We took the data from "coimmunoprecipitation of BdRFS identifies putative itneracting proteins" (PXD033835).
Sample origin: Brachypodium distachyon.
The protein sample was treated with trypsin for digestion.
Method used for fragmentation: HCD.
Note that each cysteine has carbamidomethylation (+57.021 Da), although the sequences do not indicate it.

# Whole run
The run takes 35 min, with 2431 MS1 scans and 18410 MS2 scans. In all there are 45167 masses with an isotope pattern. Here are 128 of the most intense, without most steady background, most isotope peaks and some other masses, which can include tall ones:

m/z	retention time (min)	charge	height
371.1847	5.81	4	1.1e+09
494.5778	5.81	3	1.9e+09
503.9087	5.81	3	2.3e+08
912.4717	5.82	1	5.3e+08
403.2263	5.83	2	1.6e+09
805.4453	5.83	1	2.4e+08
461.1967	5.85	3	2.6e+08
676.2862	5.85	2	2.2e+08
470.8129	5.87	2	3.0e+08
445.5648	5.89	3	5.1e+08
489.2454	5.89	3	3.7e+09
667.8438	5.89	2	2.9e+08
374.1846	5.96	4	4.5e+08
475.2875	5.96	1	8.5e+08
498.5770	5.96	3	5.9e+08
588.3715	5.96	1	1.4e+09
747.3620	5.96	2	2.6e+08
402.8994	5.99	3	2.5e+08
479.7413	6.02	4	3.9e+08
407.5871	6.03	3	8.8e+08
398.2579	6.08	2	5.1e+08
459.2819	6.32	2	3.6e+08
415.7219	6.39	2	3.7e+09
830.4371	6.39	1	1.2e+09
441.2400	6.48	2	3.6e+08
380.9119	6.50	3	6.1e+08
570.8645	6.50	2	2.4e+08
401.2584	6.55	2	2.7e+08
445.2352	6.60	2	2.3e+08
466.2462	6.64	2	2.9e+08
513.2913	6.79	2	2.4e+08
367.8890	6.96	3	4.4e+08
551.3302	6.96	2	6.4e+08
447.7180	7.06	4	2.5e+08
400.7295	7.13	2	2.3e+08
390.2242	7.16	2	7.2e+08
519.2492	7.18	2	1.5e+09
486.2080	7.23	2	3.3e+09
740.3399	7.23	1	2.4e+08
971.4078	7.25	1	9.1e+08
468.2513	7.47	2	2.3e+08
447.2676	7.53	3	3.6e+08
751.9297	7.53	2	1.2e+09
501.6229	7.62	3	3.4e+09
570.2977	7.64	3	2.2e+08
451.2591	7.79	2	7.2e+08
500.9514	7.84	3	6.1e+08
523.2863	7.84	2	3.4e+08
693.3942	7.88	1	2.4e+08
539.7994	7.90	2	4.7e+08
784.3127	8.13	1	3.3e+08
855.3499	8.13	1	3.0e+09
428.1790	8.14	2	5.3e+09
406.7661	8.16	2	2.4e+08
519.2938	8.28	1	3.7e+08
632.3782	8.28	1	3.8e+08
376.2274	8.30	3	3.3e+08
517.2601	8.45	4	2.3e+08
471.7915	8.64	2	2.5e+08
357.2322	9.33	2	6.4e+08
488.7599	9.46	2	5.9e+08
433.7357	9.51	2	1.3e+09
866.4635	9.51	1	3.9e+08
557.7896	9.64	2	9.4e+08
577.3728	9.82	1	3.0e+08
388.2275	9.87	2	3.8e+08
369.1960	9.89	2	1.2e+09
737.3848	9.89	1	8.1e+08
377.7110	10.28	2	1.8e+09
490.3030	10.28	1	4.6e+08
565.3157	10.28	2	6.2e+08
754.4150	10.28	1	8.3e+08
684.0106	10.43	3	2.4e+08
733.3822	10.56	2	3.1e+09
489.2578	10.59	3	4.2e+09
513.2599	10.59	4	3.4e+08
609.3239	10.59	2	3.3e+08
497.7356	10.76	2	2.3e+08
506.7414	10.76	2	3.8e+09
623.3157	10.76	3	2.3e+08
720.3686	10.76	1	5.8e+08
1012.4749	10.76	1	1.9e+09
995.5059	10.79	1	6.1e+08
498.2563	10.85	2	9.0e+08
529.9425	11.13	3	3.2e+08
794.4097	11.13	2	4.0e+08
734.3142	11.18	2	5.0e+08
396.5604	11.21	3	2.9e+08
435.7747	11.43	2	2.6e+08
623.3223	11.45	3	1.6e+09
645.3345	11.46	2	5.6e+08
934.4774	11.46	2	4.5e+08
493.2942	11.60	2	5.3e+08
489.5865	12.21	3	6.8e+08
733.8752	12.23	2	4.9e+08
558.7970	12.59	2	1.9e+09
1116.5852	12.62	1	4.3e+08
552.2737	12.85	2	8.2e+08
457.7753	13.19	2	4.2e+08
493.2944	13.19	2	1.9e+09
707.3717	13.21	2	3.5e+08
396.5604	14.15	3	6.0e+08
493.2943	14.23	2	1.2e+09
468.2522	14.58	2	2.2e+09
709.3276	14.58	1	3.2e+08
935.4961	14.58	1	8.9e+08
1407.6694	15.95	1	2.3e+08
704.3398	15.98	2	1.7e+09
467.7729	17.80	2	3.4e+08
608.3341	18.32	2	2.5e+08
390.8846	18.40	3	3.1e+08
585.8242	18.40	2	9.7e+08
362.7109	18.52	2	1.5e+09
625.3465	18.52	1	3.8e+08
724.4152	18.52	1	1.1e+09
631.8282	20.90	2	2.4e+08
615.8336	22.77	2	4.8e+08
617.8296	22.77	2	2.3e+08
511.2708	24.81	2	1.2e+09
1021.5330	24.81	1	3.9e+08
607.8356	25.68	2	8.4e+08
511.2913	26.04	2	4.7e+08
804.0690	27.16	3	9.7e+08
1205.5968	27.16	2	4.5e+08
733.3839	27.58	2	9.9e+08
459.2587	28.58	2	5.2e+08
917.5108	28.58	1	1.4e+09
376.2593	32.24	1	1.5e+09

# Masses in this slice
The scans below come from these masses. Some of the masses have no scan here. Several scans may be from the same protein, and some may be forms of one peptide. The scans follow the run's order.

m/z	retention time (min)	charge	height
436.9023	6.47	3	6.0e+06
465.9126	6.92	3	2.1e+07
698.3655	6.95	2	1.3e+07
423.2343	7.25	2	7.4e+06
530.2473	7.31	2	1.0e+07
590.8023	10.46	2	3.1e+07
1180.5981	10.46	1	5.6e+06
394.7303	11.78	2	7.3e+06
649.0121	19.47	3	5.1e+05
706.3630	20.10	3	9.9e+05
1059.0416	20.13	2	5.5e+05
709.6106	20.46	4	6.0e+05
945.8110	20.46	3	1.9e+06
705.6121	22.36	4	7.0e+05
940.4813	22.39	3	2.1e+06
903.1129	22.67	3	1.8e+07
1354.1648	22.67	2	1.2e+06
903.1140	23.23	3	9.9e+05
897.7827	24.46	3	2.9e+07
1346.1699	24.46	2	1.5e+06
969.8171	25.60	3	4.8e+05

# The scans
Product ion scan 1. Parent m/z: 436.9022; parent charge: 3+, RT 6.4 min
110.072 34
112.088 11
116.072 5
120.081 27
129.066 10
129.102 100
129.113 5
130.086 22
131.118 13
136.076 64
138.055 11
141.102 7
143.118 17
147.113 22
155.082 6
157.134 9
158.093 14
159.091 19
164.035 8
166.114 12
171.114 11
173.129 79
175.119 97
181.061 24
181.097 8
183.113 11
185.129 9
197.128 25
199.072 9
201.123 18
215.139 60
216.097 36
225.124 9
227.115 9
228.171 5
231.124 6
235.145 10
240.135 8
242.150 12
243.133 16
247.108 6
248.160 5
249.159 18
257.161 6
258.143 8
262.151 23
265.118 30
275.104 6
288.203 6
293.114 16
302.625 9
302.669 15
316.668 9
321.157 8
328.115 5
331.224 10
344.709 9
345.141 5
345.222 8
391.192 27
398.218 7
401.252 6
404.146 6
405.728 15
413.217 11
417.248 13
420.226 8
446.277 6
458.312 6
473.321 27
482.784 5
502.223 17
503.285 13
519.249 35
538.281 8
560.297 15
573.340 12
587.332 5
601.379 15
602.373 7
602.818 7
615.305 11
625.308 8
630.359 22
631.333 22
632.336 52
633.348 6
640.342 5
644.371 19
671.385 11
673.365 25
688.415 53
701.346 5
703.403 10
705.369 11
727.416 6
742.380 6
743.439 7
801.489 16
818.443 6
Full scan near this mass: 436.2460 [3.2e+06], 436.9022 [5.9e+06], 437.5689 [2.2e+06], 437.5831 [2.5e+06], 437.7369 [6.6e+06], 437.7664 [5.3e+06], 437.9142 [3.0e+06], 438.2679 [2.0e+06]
Call: SQEYISQGLRK
ID confidence: firm, 99%
Source protein: Ribulose bisphosphate carboxylase/oxygenase activase, chloroplastic (LOC100836073, I1IJ15)
Peak labels: 129.10 y1-H2O, 136.08 Imm-Y, 688.42 y6, 216.10 b2, 473.32 y4, 147.11 y1, 130.09 y1-NH3, 801.49 y7, 601.38 y5, 112.09 Imm-R-NH3, 671.39 y6-NH3, 344.71 y6++, 199.07 b2-NH3, 602.82 y10-NH3++, 401.25 y7++, 345.14 b3, 129.11 Imm-R, 328.12 b3-NH3, 482.78 y8++

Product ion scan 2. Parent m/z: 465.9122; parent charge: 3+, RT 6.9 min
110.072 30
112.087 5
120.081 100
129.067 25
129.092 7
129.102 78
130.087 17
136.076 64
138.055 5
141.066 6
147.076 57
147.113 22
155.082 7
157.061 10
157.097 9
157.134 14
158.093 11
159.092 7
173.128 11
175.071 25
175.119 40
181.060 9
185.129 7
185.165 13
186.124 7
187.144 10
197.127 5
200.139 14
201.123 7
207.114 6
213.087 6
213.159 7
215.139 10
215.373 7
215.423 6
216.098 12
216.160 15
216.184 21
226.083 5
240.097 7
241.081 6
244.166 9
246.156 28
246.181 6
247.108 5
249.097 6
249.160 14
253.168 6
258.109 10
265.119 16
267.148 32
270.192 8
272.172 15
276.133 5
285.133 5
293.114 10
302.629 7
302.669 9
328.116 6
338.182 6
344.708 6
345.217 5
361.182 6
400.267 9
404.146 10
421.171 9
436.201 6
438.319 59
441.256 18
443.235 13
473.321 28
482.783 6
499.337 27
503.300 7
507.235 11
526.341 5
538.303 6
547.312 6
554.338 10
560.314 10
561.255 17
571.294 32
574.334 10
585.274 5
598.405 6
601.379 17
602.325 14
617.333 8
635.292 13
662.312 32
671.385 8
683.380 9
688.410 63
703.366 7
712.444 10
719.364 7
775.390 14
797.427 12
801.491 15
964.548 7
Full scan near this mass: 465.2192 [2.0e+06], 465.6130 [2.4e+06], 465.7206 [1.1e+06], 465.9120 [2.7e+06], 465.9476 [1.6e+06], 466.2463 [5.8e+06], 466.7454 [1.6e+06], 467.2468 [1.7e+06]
Relative to scan 1, this peptide measures about 87.03 Da heavier. Shared peaks include scan 1's y1, y4, y5, y6, y6++, y7 and y8++.
Call: SSQEYISQGLRK
ID confidence: firm, 99%
Source protein: Ribulose bisphosphate carboxylase/oxygenase activase, chloroplastic (LOC100836073, I1IJ15)
Peak labels: 129.10 y1-H2O, 136.08 Imm-Y, 688.41 y6, 147.08 a2, 473.32 y4, 175.07 b2, 147.11 y1, 130.09 y1-NH3, 601.38 y5, 801.49 y7, 200.14 y3-NH3++, 602.33 y10-H2O++, 157.06 b2-H2O, 421.17 int(QEY), 671.39 y6-NH3, 964.55 y8, 344.71 y6++, 538.30 y9-H2O++, 547.31 y9++, 482.78 y8++, 112.09 Imm-R-NH3

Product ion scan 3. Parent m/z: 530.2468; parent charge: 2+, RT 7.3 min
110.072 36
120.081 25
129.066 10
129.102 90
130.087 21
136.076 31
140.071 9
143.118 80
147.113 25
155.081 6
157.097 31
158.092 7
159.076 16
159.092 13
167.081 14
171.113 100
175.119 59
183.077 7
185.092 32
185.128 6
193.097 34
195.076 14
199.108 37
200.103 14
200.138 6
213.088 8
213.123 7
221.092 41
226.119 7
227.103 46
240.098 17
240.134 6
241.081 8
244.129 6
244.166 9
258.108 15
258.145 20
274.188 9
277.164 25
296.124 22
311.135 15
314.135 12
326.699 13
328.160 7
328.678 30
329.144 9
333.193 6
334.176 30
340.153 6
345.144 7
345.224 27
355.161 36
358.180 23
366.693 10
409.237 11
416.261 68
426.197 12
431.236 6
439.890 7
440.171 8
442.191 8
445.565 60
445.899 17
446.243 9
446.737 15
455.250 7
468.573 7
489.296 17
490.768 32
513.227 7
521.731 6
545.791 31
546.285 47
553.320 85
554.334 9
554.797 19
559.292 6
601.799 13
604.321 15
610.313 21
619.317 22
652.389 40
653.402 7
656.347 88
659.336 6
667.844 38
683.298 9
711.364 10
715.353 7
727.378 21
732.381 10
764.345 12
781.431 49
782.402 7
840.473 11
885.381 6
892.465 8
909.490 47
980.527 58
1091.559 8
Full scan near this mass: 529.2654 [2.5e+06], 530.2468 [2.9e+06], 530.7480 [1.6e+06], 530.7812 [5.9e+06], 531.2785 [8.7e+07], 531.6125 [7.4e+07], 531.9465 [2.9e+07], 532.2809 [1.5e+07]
Call: [-17.0265]-QTDQDRWK
ID confidence: good, 90%
Source protein: Ribulose bisphosphate carboxylase/oxygenase activase, chloroplastic (LOC100836073, I1IJ15)
Peak labels: 129.10 y1-H2O, 185.09 a2, 147.11 y1, 358.18 y5-NH3++, 130.09 y1-NH3, 489.30 y3, 604.32 y4, 195.08 b2-H2O, 159.09 Imm-W, 366.69 y5++, 732.38 y5, 213.09 b2, 715.35 y5-NH3, 333.19 y2, 521.73 parent-NH3++

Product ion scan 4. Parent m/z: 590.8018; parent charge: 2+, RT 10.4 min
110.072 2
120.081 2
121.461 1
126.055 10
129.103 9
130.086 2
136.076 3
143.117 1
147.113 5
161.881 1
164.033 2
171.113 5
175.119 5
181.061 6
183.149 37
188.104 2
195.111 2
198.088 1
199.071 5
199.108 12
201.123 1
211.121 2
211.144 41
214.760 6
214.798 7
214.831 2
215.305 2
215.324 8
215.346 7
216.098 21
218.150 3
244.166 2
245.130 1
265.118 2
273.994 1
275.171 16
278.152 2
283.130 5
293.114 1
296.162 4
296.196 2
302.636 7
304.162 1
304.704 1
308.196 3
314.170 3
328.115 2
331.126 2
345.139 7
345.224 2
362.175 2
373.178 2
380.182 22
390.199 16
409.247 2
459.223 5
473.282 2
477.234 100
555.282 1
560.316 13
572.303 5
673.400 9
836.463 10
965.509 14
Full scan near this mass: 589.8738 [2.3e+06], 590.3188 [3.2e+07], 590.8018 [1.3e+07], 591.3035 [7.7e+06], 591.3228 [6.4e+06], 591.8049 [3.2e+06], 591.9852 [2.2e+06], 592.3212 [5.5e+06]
Against scan 1, this peptide measures about 128.10 Da lighter. The peaks in common include scan 1's b2 and b3. Moved by the same mass: that scan's y4 to 345.22 (y3 here), y5 to 473.28 (y4 here), y6 to 560.32 (y5 here), y7 to 673.40 (y6 here).
Call: SQEYISQGLR
ID confidence: firm, 99%
Source protein: Ribulose bisphosphate carboxylase/oxygenase activase, chloroplastic (LOC100836073, I1IJ15)
Peak labels: 216.10 b2, 965.51 y8, 560.32 y5, 836.46 y7, 673.40 y6, 345.14 b3, 175.12 y1, 199.07 b2-NH3, 136.08 Imm-Y, 345.22 y3, 328.12 b3-NH3, 188.10 a2, 473.28 y4, 198.09 b2-H2O

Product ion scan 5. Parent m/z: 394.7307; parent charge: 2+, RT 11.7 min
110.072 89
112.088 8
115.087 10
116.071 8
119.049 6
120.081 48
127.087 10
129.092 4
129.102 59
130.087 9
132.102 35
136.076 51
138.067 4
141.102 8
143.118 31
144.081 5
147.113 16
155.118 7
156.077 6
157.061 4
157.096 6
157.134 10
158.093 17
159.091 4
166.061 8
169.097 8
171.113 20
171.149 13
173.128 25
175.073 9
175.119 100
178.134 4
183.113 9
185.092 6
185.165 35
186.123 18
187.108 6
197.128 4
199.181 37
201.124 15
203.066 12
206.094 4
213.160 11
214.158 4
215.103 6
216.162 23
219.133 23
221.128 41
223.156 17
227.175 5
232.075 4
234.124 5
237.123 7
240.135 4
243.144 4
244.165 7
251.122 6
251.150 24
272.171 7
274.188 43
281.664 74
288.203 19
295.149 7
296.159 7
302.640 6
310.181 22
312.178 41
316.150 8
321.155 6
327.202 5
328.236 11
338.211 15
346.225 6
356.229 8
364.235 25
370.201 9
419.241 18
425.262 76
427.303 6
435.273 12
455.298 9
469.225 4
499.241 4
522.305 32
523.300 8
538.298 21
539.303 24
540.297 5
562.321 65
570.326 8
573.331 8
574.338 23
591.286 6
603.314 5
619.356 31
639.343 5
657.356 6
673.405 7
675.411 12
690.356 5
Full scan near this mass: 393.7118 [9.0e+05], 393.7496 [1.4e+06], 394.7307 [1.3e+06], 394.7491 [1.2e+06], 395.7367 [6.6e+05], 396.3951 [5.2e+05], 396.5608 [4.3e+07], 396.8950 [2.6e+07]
Call: GKGIVDSL
ID confidence: fair, 75%
Other contenders: another sequence or form [speculative, 25%]
Source protein: Ribulose bisphosphate carboxylase/oxygenase activase, chloroplastic (LOC100836073, I1IJ15), if the peptide is right
Peak labels: 132.10 y1, 219.13 y2, 186.12 b2, 201.12 y2-H2O, 328.24 a4, 455.30 b5, 356.23 b4, 316.15 y3-H2O, 169.10 b2-NH3, 570.33 b6, 657.36 b7, 427.30 a5, 639.34 b7-H2O, 243.14 b3

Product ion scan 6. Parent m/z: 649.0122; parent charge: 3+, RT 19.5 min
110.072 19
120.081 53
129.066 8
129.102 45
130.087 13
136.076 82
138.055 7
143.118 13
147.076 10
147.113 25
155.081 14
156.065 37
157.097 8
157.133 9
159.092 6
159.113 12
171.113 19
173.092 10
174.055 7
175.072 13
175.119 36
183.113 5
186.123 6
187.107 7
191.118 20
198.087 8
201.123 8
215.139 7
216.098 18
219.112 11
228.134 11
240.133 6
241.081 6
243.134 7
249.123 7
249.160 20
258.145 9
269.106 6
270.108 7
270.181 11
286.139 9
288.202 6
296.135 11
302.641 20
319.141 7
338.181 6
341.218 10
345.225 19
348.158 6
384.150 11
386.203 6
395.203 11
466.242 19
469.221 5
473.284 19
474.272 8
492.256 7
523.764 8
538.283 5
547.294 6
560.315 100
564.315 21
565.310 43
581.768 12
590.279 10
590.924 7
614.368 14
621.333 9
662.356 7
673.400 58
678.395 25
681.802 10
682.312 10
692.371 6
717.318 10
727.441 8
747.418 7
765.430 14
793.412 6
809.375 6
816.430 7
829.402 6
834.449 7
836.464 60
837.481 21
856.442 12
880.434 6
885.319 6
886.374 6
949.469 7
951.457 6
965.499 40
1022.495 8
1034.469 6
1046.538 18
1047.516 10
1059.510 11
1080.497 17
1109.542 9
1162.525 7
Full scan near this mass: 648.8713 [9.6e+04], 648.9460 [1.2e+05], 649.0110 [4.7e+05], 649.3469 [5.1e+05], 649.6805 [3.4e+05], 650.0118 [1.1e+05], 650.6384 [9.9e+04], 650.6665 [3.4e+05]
Compared with scan 4, this peptide measures about 764.43 Da heavier. Recurring here: that scan's y1, y3, y4, y5, y6, y7 and y8.
Call: GTHVAVLSSQEYISQGLR
ID confidence: firm, 99%
Source protein: Ribulose bisphosphate carboxylase/oxygenase activase, chloroplastic (LOC100836073, I1IJ15)
Peak labels: 560.32 y5, 136.08 Imm-Y, 836.46 y7, 673.40 y6, 565.31 b6, 965.50 y8, 175.12 y1, 678.40 b7, 110.07 Imm-H, 473.28 y4, 171.11 int(VA), 345.23 y3, 466.24 b5, 216.10 int(SQ), 765.43 b8, 143.12 int(VA-CO), 175.07 int(SS), 270.18 int(VAV), 395.20 b4, 296.14 b3, 147.08 int(SS-CO), 201.12 int(LS), 198.09 int(SQ-H2O), 834.45 b9-H2O, 747.42 b8-H2O, 288.20 y2, 338.18 int(THV), 386.20 int(ISQG), 538.28 y9-H2O++, 183.11 int(LS-H2O)

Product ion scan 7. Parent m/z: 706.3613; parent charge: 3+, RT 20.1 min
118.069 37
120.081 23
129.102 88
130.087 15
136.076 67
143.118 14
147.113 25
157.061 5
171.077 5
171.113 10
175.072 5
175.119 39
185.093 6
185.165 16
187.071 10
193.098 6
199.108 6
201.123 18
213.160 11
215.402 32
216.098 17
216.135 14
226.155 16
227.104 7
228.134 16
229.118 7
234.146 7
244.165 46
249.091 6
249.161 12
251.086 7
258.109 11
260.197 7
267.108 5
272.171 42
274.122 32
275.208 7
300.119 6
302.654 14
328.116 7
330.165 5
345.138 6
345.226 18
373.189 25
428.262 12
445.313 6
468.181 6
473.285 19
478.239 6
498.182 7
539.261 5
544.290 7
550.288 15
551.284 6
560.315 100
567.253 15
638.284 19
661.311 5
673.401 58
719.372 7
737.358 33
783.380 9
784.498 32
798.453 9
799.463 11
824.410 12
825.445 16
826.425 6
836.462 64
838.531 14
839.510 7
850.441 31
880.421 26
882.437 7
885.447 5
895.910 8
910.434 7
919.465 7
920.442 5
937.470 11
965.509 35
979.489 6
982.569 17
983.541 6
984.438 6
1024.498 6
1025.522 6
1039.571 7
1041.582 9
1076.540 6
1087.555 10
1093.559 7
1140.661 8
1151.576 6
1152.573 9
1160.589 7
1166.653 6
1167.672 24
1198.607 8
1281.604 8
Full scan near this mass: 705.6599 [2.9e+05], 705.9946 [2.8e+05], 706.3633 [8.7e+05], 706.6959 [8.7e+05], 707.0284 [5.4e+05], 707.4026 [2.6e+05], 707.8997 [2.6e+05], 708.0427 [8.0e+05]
Relative to scan 6, the neutral mass is about 172.05 Da heavier. The peaks in common include scan 6's y1, y3, y4, y5, y6, y7 and y8. Moved by the same mass: scan 6's b3 to 468.18 (b5 here), b4 to 567.25 (b6 here), b5 to 638.28 (b7 here), b6 to 737.36 (b8 here), b7 to 850.44 (b9 here).
Call: GDGTHVAVLSSQEYISQGLR
ID confidence: firm, 99%
Source protein: Ribulose bisphosphate carboxylase/oxygenase activase, chloroplastic (LOC100836073, I1IJ15)
Peak labels: 560.32 y5, 136.08 Imm-Y, 836.46 y7, 673.40 y6, 175.12 y1, 965.51 y8, 737.36 b8, 850.44 b9, 473.29 y4, 638.28 b7, 345.23 y3, 825.45 y15++, 567.25 b6, 937.47 b10, 1152.57 b12, 1281.60 b13, 919.47 b10-H2O, 1093.56 y9, 1024.50 b11, 1076.54 y9-NH3, 345.14 int(SQE), 468.18 b5, 885.45 y16-NH3++

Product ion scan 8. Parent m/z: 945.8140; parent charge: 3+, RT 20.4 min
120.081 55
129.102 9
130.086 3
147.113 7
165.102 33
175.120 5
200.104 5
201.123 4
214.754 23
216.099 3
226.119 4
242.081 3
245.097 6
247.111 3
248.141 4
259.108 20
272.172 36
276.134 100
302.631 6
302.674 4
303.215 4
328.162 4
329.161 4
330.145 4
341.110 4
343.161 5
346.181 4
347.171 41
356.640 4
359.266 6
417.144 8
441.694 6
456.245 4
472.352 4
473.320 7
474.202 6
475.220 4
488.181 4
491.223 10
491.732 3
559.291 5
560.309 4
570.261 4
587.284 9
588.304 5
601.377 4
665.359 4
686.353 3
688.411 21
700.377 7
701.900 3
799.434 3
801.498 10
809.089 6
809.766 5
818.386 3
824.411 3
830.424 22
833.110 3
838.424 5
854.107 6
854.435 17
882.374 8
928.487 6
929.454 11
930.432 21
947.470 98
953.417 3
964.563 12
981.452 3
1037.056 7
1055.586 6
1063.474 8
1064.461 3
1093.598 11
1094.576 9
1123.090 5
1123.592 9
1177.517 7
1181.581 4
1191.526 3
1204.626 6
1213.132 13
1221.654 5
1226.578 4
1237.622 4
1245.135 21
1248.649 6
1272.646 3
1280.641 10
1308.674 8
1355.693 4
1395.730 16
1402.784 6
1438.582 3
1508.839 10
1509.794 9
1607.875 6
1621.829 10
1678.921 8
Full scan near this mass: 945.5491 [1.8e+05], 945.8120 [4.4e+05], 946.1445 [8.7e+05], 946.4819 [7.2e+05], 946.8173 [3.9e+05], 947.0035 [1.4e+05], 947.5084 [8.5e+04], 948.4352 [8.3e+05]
Compared with scan 2, the neutral mass is about 1439.71 Da heavier. Shared peaks include that scan's y1, y4, y5, y6, y7 and y8.
Call: FQAPM[+15.9949]GDGTHVAVLSSQEYISQGLRK
ID confidence: firm, 99%
Source protein: Ribulose bisphosphate carboxylase/oxygenase activase, chloroplastic (LOC100836073, I1IJ15)
Peak labels: 276.13 b2, 120.08 Imm-F, 347.17 b3, 830.42 y23+++, 1245.14 y23++, 688.41 y6, 259.11 b2-NH3, 1395.73 y12, 1213.13 y23-CH4SO++, 964.56 y8, 1093.60 y9, 801.50 y7, 1280.64 y24++, 1123.59 y21++ 13C, 1094.58 y20++, 129.10 y1-H2O, 417.14 int(PM[+15.9949]GD), 1678.92 y15, 1308.67 y11, 473.32 y4, 1037.06 y19++, 147.11 y1, 1248.65 y24-CH4SO++, 245.10 int(PM[+15.9949]), 1607.88 y14, 1204.63 y10-NH3, 1221.65 y10, 1123.09 y21++, 200.10 int(QA), 330.15 b3-NH3, 303.22 y2, 248.14 a2, 601.38 y5, 201.12 int(LS), 570.26 b11-H2O++, 329.16 b3-H2O, 130.09 y1-NH3, 216.10 int(SQ)

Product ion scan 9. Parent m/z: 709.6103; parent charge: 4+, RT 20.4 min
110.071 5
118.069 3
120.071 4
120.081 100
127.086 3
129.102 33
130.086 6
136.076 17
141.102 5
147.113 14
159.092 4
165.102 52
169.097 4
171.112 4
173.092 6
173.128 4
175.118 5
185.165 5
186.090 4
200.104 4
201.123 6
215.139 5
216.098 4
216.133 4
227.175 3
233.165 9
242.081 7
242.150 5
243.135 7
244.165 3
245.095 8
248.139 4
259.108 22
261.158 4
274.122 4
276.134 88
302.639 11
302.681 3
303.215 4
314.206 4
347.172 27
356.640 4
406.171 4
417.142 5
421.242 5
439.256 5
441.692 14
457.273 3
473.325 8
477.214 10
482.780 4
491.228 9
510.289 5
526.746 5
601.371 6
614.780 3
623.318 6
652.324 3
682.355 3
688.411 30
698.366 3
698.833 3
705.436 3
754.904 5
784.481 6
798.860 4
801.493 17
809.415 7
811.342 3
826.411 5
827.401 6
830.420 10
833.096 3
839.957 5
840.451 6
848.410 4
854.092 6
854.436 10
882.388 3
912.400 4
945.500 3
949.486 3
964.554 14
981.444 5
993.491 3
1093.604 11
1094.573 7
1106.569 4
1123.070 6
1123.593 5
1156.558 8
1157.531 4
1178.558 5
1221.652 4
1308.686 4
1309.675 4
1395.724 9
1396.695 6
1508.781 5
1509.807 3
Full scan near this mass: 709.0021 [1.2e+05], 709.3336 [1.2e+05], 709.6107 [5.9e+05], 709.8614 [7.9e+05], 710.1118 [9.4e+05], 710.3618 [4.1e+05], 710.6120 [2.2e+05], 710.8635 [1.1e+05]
Same neutral mass as scan 8, in a different charge state and at about the same time. Recurring here: scan 8's y8, y9, y10, y11, y12, y20++, y21++ and y23+++.
Call: FQAPM[+15.9949]GDGTHVAVLSSQEYISQGLRK
ID confidence: firm, 99%
Source protein: Ribulose bisphosphate carboxylase/oxygenase activase, chloroplastic (LOC100836073, I1IJ15)
Peak labels: 120.08 Imm-F, 276.13 b2, 129.10 y1-H2O, 688.41 y6, 347.17 b3, 259.11 b2-NH3, 136.08 Imm-Y, 801.49 y7, 964.55 y8, 147.11 y1, 1093.60 y9, 830.42 y23+++, 1395.72 y12, 473.33 y4, 245.10 int(PM[+15.9949]), 1094.57 y20++, 1123.07 y21++, 201.12 int(LS), 601.37 y5, 784.48 y7-NH3, 854.09 y24+++, 130.09 y1-NH3, 110.07 Imm-H, 417.14 int(PM[+15.9949]GD), 839.96 y15++, 1508.78 y13, 141.10 int(AP-CO), 754.90 y13++, 171.11 int(VA), 1308.69 y11, 216.10 int(SQ), 303.22 y2, 173.13 int(LS-CO), 248.14 a2, 1221.65 y10, 169.10 int(AP), 200.10 int(QA), 482.78 y8++, 698.37 y12++, 614.78 b12++

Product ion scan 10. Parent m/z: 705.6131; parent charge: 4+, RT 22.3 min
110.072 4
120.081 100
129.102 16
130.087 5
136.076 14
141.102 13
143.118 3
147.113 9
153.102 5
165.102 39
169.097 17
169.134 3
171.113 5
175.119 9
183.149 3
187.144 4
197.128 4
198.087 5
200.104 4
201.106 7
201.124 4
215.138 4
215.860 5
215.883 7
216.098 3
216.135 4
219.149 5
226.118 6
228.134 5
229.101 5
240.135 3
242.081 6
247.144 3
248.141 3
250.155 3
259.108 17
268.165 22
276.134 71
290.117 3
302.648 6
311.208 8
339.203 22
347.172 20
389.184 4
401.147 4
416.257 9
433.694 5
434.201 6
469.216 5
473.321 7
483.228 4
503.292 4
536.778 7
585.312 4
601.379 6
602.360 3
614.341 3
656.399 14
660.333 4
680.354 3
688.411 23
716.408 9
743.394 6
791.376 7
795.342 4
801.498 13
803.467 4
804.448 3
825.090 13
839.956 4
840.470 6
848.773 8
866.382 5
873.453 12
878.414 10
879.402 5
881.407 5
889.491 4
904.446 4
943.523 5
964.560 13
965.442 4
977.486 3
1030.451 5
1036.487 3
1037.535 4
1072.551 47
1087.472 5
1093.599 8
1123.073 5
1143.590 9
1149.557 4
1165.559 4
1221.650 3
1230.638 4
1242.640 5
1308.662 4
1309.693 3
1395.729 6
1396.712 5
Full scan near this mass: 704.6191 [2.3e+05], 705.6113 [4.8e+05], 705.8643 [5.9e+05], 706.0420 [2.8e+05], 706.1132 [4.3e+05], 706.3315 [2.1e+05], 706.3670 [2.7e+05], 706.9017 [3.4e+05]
Compared with scan 9, this peptide measures about 15.99 Da lighter. The peaks in common include that scan's y6, y7, y8, y9, y10, y12, y15++ and y21++. Shifted by that mass, divided by the ion's charge: that scan's y23+++ to 825.09, y24+++ to 848.77.
Call: FQAPMGDGTHVAVLSSQEYISQGLRK
ID confidence: firm, 99%
Source protein: Ribulose bisphosphate carboxylase/oxygenase activase, chloroplastic (LOC100836073, I1IJ15)
Peak labels: 120.08 Imm-F, 276.13 b2, 688.41 y6, 347.17 b3, 169.10 int(AP), 259.11 b2-NH3, 129.10 y1-H2O, 136.08 Imm-Y, 964.56 y8, 141.10 int(AP-CO), 825.09 y23+++, 801.50 y7, 147.11 y1, 1093.60 y9, 848.77 y24+++, 473.32 y4, 791.38 b16-NH3++, 201.11 int(PM-CO), 601.38 y5, 1395.73 y12, 1123.07 y21++, 171.11 int(VA), 130.09 y1-NH3, 198.09 int(SQ-H2O), 229.10 int(PM), 401.15 int(PMGD), 201.12 int(LS), 839.96 y15++, 110.07 Imm-H, 200.10 int(QA), 1165.56 b22-NH3++, 889.49 y16++, 248.14 a2, 804.45 y14++, 216.10 int(SQ), 143.12 int(VA-CO), 1221.65 y10

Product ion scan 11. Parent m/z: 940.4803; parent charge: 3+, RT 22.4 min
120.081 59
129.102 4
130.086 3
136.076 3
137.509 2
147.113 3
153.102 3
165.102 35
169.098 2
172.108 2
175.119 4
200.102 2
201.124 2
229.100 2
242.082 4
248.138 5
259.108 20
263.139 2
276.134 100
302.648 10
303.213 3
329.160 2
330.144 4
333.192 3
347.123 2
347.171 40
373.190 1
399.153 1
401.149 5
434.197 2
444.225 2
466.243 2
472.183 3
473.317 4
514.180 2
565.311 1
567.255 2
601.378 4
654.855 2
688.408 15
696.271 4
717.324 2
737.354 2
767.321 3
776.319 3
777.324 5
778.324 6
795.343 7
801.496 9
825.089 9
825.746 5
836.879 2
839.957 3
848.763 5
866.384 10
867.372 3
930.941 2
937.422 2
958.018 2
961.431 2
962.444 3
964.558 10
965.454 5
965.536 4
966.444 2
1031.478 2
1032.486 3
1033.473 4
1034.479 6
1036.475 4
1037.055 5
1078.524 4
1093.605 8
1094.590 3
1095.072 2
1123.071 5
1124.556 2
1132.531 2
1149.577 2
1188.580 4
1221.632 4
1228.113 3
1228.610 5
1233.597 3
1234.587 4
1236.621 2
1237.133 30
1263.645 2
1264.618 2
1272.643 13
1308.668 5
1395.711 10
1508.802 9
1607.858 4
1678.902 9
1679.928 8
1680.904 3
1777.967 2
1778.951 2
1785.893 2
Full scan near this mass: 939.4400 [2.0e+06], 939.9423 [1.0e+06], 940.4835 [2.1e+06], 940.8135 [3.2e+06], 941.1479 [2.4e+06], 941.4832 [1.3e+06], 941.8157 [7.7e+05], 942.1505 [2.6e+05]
Same neutral mass as scan 10, at another charge and at about the same time. Recurring here: scan 10's y7, y8, y9, y12, y15++, y21++, y23+++ and y24+++.
Call: FQAPMGDGTHVAVLSSQEYISQGLRK
ID confidence: firm, 99%
Source protein: Ribulose bisphosphate carboxylase/oxygenase activase, chloroplastic (LOC100836073, I1IJ15)
Peak labels: 276.13 b2, 120.08 Imm-F, 347.17 b3, 1237.13 y23++, 259.11 b2-NH3, 688.41 y6, 1272.64 y24++, 964.56 y8, 1395.71 y12, 801.50 y7, 1508.80 y13, 1678.90 y15, 825.09 y23+++, 1093.61 y9, 848.76 y24+++, 1037.06 y19++, 1123.07 y21++, 401.15 int(PMGD), 1228.61 y23-NH3++, 248.14 a2, 1308.67 y11, 473.32 y4, 601.38 y5, 129.10 y1-H2O, 330.14 b3-NH3, 1188.58 y22++, 1607.86 y14, 1094.59 y20++, 136.08 Imm-Y, 147.11 y1, 130.09 y1-NH3, 839.96 y15++, 303.21 y2, 1228.11 y23-H2O++, 200.10 int(QA), 958.02 y17++, 169.10 int(AP), 329.16 b3-H2O, 172.11 int(QA-CO), 229.10 int(PM), 1263.65 y24-H2O++, 1777.97 y16, 444.23 b4, 201.12 int(LS), 654.86 y11++

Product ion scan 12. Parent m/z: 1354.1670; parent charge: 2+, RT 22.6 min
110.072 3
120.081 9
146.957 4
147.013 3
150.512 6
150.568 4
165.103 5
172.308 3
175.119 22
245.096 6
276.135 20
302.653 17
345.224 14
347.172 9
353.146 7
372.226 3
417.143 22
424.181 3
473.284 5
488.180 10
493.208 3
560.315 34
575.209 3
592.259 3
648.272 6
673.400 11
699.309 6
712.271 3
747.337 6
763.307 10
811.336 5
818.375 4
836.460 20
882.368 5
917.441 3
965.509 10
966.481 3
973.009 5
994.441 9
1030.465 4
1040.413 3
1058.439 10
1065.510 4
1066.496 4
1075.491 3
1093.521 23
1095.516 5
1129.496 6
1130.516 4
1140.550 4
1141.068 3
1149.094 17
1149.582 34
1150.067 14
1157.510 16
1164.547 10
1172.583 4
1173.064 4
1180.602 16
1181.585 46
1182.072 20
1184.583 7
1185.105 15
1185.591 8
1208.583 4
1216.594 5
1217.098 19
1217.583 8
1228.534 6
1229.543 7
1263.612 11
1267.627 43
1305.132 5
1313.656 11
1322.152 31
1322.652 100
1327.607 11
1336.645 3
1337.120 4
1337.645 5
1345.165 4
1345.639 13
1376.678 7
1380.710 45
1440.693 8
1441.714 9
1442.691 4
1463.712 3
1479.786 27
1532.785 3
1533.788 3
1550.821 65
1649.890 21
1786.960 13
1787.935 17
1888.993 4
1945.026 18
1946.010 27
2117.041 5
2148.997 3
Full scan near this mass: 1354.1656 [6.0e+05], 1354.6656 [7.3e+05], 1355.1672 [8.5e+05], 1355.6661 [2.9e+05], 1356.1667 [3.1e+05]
Relative to scan 9, this peptide measures about 128.09 Da lighter. Recurring here: scan 9's b2 and b3. Moved by the same mass: that scan's y2 to 175.12 (y1 here), y4 to 345.22 (y3 here), y5 to 473.28 (y4 here), y6 to 560.32 (y5 here), y7 to 673.40 (y6 here).
Call: FQAPM[+15.9949]GDGTHVAVLSSQEYISQGLR
ID confidence: firm, 99%
Source protein: Ribulose bisphosphate carboxylase/oxygenase activase, chloroplastic (LOC100836073, I1IJ15)
Peak labels: 1550.82 y14, 1380.71 y12, 1267.63 y11, 560.32 y5, 1479.79 y13, 417.14 int(PM[+15.9949]GD), 175.12 y1, 1649.89 y15, 836.46 y7, 276.14 b2, 1945.03 y18, 1180.60 y10, 1157.51 b11, 345.22 y3, 1786.96 y16, 1345.64 parent-NH3++, 1263.61 b13-CH4SO, 1327.61 b13, 673.40 y6, 965.51 y8, 1164.55 b12-CH4SO, 1058.44 b10, 763.31 b7, 994.44 b10-CH4SO, 120.08 Imm-F, 347.17 b3, 1440.69 b14, 1229.54 b12 13C, 245.10 int(PM[+15.9949]), 648.27 b6, 1228.53 b12, 699.31 b7-CH4SO, 2117.04 y20, 973.01 y18++, 473.28 y4, 1216.59 y23++, 1172.58 y22-NH3++, 1065.51 b20-H2O++, 1173.06 b22-H2O++, 1345.17 parent-H2O++, 1533.79 y14-NH3, 1040.41 b10-H2O, 1532.79 y14-H2O, 575.21 int(PM[+15.9949]GDGT), 110.07 Imm-H

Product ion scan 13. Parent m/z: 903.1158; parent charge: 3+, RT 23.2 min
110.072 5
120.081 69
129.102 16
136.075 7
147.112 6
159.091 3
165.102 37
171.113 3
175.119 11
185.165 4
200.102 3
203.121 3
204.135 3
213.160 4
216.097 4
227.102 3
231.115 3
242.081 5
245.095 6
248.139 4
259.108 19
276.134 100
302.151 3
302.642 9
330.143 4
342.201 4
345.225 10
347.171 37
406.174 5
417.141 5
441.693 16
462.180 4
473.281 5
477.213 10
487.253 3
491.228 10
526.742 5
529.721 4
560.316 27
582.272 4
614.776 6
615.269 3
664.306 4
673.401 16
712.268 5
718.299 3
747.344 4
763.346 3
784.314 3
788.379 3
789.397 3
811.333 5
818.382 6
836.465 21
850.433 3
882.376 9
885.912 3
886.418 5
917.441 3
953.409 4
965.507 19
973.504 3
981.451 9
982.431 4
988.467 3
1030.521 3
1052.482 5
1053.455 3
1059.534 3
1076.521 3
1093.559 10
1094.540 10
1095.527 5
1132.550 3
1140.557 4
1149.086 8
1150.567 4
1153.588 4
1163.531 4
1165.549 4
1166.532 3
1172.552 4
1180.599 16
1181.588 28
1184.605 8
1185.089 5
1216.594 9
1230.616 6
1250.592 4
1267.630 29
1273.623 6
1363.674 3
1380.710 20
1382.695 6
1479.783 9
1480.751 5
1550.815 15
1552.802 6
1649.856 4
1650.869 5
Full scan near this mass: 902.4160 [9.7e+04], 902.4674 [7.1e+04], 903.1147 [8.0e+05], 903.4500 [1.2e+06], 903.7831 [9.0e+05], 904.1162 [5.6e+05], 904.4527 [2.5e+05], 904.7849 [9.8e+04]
Same neutral mass as scan 12, at another charge. Shared peaks include scan 12's y7, y8, y10, y11, y12, y13, y14 and y23++.
Call: FQAPM[+15.9949]GDGTHVAVLSSQEYISQGLR
ID confidence: firm, 99%
Source protein: Ribulose bisphosphate carboxylase/oxygenase activase, chloroplastic (LOC100836073, I1IJ15)
Peak labels: 276.13 b2, 120.08 Imm-F, 347.17 b3, 1267.63 y11, 560.32 y5, 836.47 y7, 1380.71 y12, 965.51 y8, 259.11 b2-NH3, 1180.60 y10, 673.40 y6, 1550.82 y14, 175.12 y1, 345.23 y3, 1093.56 y9, 1479.78 y13, 1216.59 y23++, 1184.61 y23-CH4SO++, 136.08 Imm-Y, 245.10 int(PM[+15.9949]), 614.78 b12++, 417.14 int(PM[+15.9949]GD), 110.07 Imm-H, 473.28 y4, 248.14 a2, 1250.59 y11-NH3, 330.14 b3-NH3, 1172.55 y22-NH3++, 664.31 b13++, 216.10 int(SQ), 213.16 int(VL), 529.72 b10++, 185.17 int(VL-CO), 1076.52 y9-NH3, 1363.67 y12-NH3, 1030.52 y19++, 171.11 int(VA), 200.10 int(QA), 1132.55 y21++

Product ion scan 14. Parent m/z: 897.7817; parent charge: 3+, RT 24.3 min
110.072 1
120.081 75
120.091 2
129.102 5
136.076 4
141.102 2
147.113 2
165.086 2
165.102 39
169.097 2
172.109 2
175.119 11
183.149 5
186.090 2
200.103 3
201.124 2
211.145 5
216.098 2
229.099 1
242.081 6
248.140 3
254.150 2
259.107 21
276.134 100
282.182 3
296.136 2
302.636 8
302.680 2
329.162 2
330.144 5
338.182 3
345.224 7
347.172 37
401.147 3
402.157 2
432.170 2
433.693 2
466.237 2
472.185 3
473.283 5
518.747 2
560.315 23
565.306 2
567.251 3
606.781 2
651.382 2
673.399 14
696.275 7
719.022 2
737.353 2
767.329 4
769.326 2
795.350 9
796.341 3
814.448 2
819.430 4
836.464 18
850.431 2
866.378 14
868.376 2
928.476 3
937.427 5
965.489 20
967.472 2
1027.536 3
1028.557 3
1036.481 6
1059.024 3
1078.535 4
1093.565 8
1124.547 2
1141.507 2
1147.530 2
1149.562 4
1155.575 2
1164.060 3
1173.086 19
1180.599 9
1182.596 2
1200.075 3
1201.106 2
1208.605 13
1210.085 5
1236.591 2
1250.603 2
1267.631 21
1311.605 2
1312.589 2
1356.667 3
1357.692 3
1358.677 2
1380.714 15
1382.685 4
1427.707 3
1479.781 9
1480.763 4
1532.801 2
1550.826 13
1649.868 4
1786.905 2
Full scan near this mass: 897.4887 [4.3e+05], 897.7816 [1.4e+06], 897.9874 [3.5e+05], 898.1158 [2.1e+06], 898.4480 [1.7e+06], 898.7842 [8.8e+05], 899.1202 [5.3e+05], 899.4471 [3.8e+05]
Relative to scan 12, this peptide measures about 16.00 Da lighter. The peaks in common include scan 12's y6, y7, y10, y11, y12, y13, y14 and y15. Moved by the same mass, divided by the ion's charge: scan 12's b11 to 1141.51, b13 to 1311.61, y23++ to 1208.61.
Call: FQAPMGDGTHVAVLSSQEYISQGLR
ID confidence: firm, 99%
Source protein: Ribulose bisphosphate carboxylase/oxygenase activase, chloroplastic (LOC100836073, I1IJ15)
Peak labels: 276.13 b2, 120.08 Imm-F, 347.17 b3, 560.32 y5, 1267.63 y11, 259.11 b2-NH3, 1173.09 y22++, 836.46 y7, 1380.71 y12, 673.40 y6, 1550.83 y14, 1208.61 y23++, 175.12 y1, 1180.60 y10, 1479.78 y13, 1093.57 y9, 345.22 y3, 473.28 y4, 330.14 b3-NH3, 1649.87 y15, 819.43 y7-NH3, 136.08 Imm-Y, 248.14 a2, 200.10 int(QA), 401.15 int(PMGD), 1059.02 y20++, 1164.06 y22-H2O++, 338.18 int(THV), 1200.08 y23-NH3++, 216.10 int(SQ), 169.10 int(AP), 329.16 b3-H2O, 1141.51 b11, 1532.80 y14-H2O, 201.12 int(LS), 1250.60 y11-NH3, 172.11 int(QA-CO), 1311.61 b13, 141.10 int(AP-CO), 1124.55 y21++, 606.78 b12++, 432.17 int(SSQE), 296.14 int(GTH), 110.07 Imm-H, 229.10 int(PM)

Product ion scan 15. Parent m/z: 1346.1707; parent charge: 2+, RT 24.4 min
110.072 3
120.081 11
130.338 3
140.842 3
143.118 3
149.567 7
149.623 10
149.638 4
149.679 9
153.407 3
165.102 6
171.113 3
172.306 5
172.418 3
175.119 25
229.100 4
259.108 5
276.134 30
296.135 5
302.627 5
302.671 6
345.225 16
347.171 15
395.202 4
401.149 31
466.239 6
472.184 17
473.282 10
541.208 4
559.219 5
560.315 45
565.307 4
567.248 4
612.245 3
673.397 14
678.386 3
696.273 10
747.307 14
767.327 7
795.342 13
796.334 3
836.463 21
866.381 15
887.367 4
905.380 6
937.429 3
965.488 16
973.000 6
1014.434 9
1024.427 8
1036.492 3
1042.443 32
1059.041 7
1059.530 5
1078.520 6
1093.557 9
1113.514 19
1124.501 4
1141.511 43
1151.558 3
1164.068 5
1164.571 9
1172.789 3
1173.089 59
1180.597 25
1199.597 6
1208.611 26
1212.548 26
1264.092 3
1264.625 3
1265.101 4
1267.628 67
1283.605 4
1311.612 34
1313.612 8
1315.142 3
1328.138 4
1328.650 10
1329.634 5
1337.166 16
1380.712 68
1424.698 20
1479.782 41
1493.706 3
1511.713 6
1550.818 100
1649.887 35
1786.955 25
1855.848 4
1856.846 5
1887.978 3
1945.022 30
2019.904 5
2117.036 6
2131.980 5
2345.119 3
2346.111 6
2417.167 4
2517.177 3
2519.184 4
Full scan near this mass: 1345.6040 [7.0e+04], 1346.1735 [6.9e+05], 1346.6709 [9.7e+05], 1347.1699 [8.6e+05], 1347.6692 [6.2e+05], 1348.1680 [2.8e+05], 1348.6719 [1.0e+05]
The same neutral mass as scan 14, in a different charge state and at about the same time. The peaks in common include scan 14's y11, y12, y13, y14, y15, y20++, y22++ and y23++.
Call: FQAPMGDGTHVAVLSSQEYISQGLR
ID confidence: firm, 99%
Source protein: Ribulose bisphosphate carboxylase/oxygenase activase, chloroplastic (LOC100836073, I1IJ15)
Peak labels: 1550.82 y14, 1380.71 y12, 1267.63 y11, 1173.09 y22++, 560.32 y5, 1141.51 b11, 1479.78 y13, 1649.89 y15, 1311.61 b13, 1042.44 b10, 401.15 int(PMGD), 1945.02 y18, 276.13 b2, 1212.55 b12, 1208.61 y23++, 1180.60 y10, 175.12 y1, 1786.96 y16, 836.46 y7, 1424.70 b14, 1113.51 a11, 345.23 y3, 1337.17 parent-H2O++, 347.17 b3, 747.31 b7, 673.40 y6, 120.08 Imm-F, 473.28 y4, 1164.57 y22-NH3++, 1093.56 y9, 1024.43 b10-H2O, 1059.04 y20++, 2117.04 y20, 973.00 y18++, 905.38 b9, 1199.60 y23-H2O++, 1511.71 b15, 1856.85 b18 13C, 296.14 int(GTH), 259.11 b2-NH3, 1164.07 y22-H2O++, 559.22 int(PMGDGT), 229.10 int(PM), 1855.85 b18, 395.20 int(GTHV), 887.37 b9-H2O, 171.11 int(VA), 1887.98 y17, 110.07 Imm-H, 143.12 int(VA-CO), 1493.71 b15-H2O, 2517.18 b24

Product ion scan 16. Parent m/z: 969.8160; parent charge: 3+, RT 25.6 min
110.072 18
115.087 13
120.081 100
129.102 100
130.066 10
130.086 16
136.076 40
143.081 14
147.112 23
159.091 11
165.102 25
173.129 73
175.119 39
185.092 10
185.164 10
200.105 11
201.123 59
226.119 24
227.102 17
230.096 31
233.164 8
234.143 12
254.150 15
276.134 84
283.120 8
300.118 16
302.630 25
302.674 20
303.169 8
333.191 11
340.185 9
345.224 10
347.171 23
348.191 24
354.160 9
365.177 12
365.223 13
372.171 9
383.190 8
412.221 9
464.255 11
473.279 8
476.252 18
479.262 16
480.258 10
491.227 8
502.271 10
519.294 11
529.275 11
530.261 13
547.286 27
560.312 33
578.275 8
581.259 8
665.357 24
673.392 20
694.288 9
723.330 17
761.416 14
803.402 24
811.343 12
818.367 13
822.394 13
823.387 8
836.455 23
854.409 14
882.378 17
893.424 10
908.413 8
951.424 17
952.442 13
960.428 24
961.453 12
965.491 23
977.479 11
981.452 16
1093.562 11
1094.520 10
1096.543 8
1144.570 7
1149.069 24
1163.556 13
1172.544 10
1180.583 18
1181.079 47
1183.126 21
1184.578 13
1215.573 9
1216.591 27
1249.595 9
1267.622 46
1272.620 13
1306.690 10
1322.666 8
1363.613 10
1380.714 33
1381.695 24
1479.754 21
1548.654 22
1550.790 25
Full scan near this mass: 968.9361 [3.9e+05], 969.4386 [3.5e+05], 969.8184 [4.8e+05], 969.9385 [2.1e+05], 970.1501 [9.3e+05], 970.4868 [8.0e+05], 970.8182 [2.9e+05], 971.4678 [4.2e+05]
Against scan 13, this peptide measures about 200.10 Da heavier. Recurring here: that scan's y8, y9, y10, y11, y12, y13, y14 and y23++.
Call: SLFQAPM[+15.9949]GDGTHVAVLSSQEYISQGLR
ID confidence: firm, 99%
Source protein: Ribulose bisphosphate carboxylase/oxygenase activase, chloroplastic (LOC100836073, I1IJ15)
Peak labels: 120.08 Imm-F, 276.13 int(FQ), 173.13 a2, 201.12 b2, 1181.08 y22++, 1267.62 y11, 136.08 Imm-Y, 175.12 y1, 1380.71 y12, 560.31 y5, 1216.59 y23++, 547.29 b5, 1550.79 y14, 348.19 b3, 1149.07 y22-CH4SO++, 347.17 int(FQA), 836.46 y7, 965.49 y8, 1479.75 y13, 673.39 y6, 110.07 Imm-H, 1180.58 y10, 476.25 b4, 530.26 b5-NH3, 1163.56 y10-NH3, 529.28 b5-H2O, 1093.56 y9, 345.22 y3, 1172.54 y22-NH3++, 1249.60 y11-H2O, 473.28 y4

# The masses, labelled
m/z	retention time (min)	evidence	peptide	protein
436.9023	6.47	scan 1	SQEYISQGLRK	Ribulose bisphosphate carboxylase/oxygenase activase, chloroplastic (I1IJ15)
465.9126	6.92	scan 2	SSQEYISQGLRK	Ribulose bisphosphate carboxylase/oxygenase activase, chloroplastic (I1IJ15)
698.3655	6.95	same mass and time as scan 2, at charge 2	SSQEYISQGLRK	Ribulose bisphosphate carboxylase/oxygenase activase, chloroplastic (I1IJ15)
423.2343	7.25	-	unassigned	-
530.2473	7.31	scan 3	[-17.0265]-QTDQDRWK	Ribulose bisphosphate carboxylase/oxygenase activase, chloroplastic (I1IJ15)
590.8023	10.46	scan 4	SQEYISQGLR	Ribulose bisphosphate carboxylase/oxygenase activase, chloroplastic (I1IJ15)
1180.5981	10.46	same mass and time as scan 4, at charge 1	SQEYISQGLR	Ribulose bisphosphate carboxylase/oxygenase activase, chloroplastic (I1IJ15)
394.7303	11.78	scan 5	GKGIVDSL (uncertain)	Ribulose bisphosphate carboxylase/oxygenase activase, chloroplastic (I1IJ15), if the peptide is right
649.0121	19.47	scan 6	GTHVAVLSSQEYISQGLR	Ribulose bisphosphate carboxylase/oxygenase activase, chloroplastic (I1IJ15)
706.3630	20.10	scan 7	GDGTHVAVLSSQEYISQGLR	Ribulose bisphosphate carboxylase/oxygenase activase, chloroplastic (I1IJ15)
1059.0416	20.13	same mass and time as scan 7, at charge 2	GDGTHVAVLSSQEYISQGLR	Ribulose bisphosphate carboxylase/oxygenase activase, chloroplastic (I1IJ15)
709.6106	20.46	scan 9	FQAPM[+15.9949]GDGTHVAVLSSQEYISQGLRK	Ribulose bisphosphate carboxylase/oxygenase activase, chloroplastic (I1IJ15)
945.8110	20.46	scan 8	FQAPM[+15.9949]GDGTHVAVLSSQEYISQGLRK	Ribulose bisphosphate carboxylase/oxygenase activase, chloroplastic (I1IJ15)
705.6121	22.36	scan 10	FQAPMGDGTHVAVLSSQEYISQGLRK	Ribulose bisphosphate carboxylase/oxygenase activase, chloroplastic (I1IJ15)
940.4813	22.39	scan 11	FQAPMGDGTHVAVLSSQEYISQGLRK	Ribulose bisphosphate carboxylase/oxygenase activase, chloroplastic (I1IJ15)
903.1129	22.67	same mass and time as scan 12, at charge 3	FQAPM[+15.9949]GDGTHVAVLSSQEYISQGLR	Ribulose bisphosphate carboxylase/oxygenase activase, chloroplastic (I1IJ15)
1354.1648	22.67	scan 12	FQAPM[+15.9949]GDGTHVAVLSSQEYISQGLR	Ribulose bisphosphate carboxylase/oxygenase activase, chloroplastic (I1IJ15)
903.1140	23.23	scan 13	FQAPM[+15.9949]GDGTHVAVLSSQEYISQGLR	Ribulose bisphosphate carboxylase/oxygenase activase, chloroplastic (I1IJ15)
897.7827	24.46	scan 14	FQAPMGDGTHVAVLSSQEYISQGLR	Ribulose bisphosphate carboxylase/oxygenase activase, chloroplastic (I1IJ15)
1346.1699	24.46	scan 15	FQAPMGDGTHVAVLSSQEYISQGLR	Ribulose bisphosphate carboxylase/oxygenase activase, chloroplastic (I1IJ15)
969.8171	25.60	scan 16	SLFQAPM[+15.9949]GDGTHVAVLSSQEYISQGLR	Ribulose bisphosphate carboxylase/oxygenase activase, chloroplastic (I1IJ15)

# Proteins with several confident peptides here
- Scans 1, 2, 3, 4, 6, 7, 8, 9, 10, 11, 12, 13, 14, 15 and 16: 9 peptides of Ribulose bisphosphate carboxylase/oxygenase activase, chloroplastic (LOC100836073, I1IJ15). These scans cover residues 56-63 and 85-112 of its 465 residues. Scan 5 may belong here too.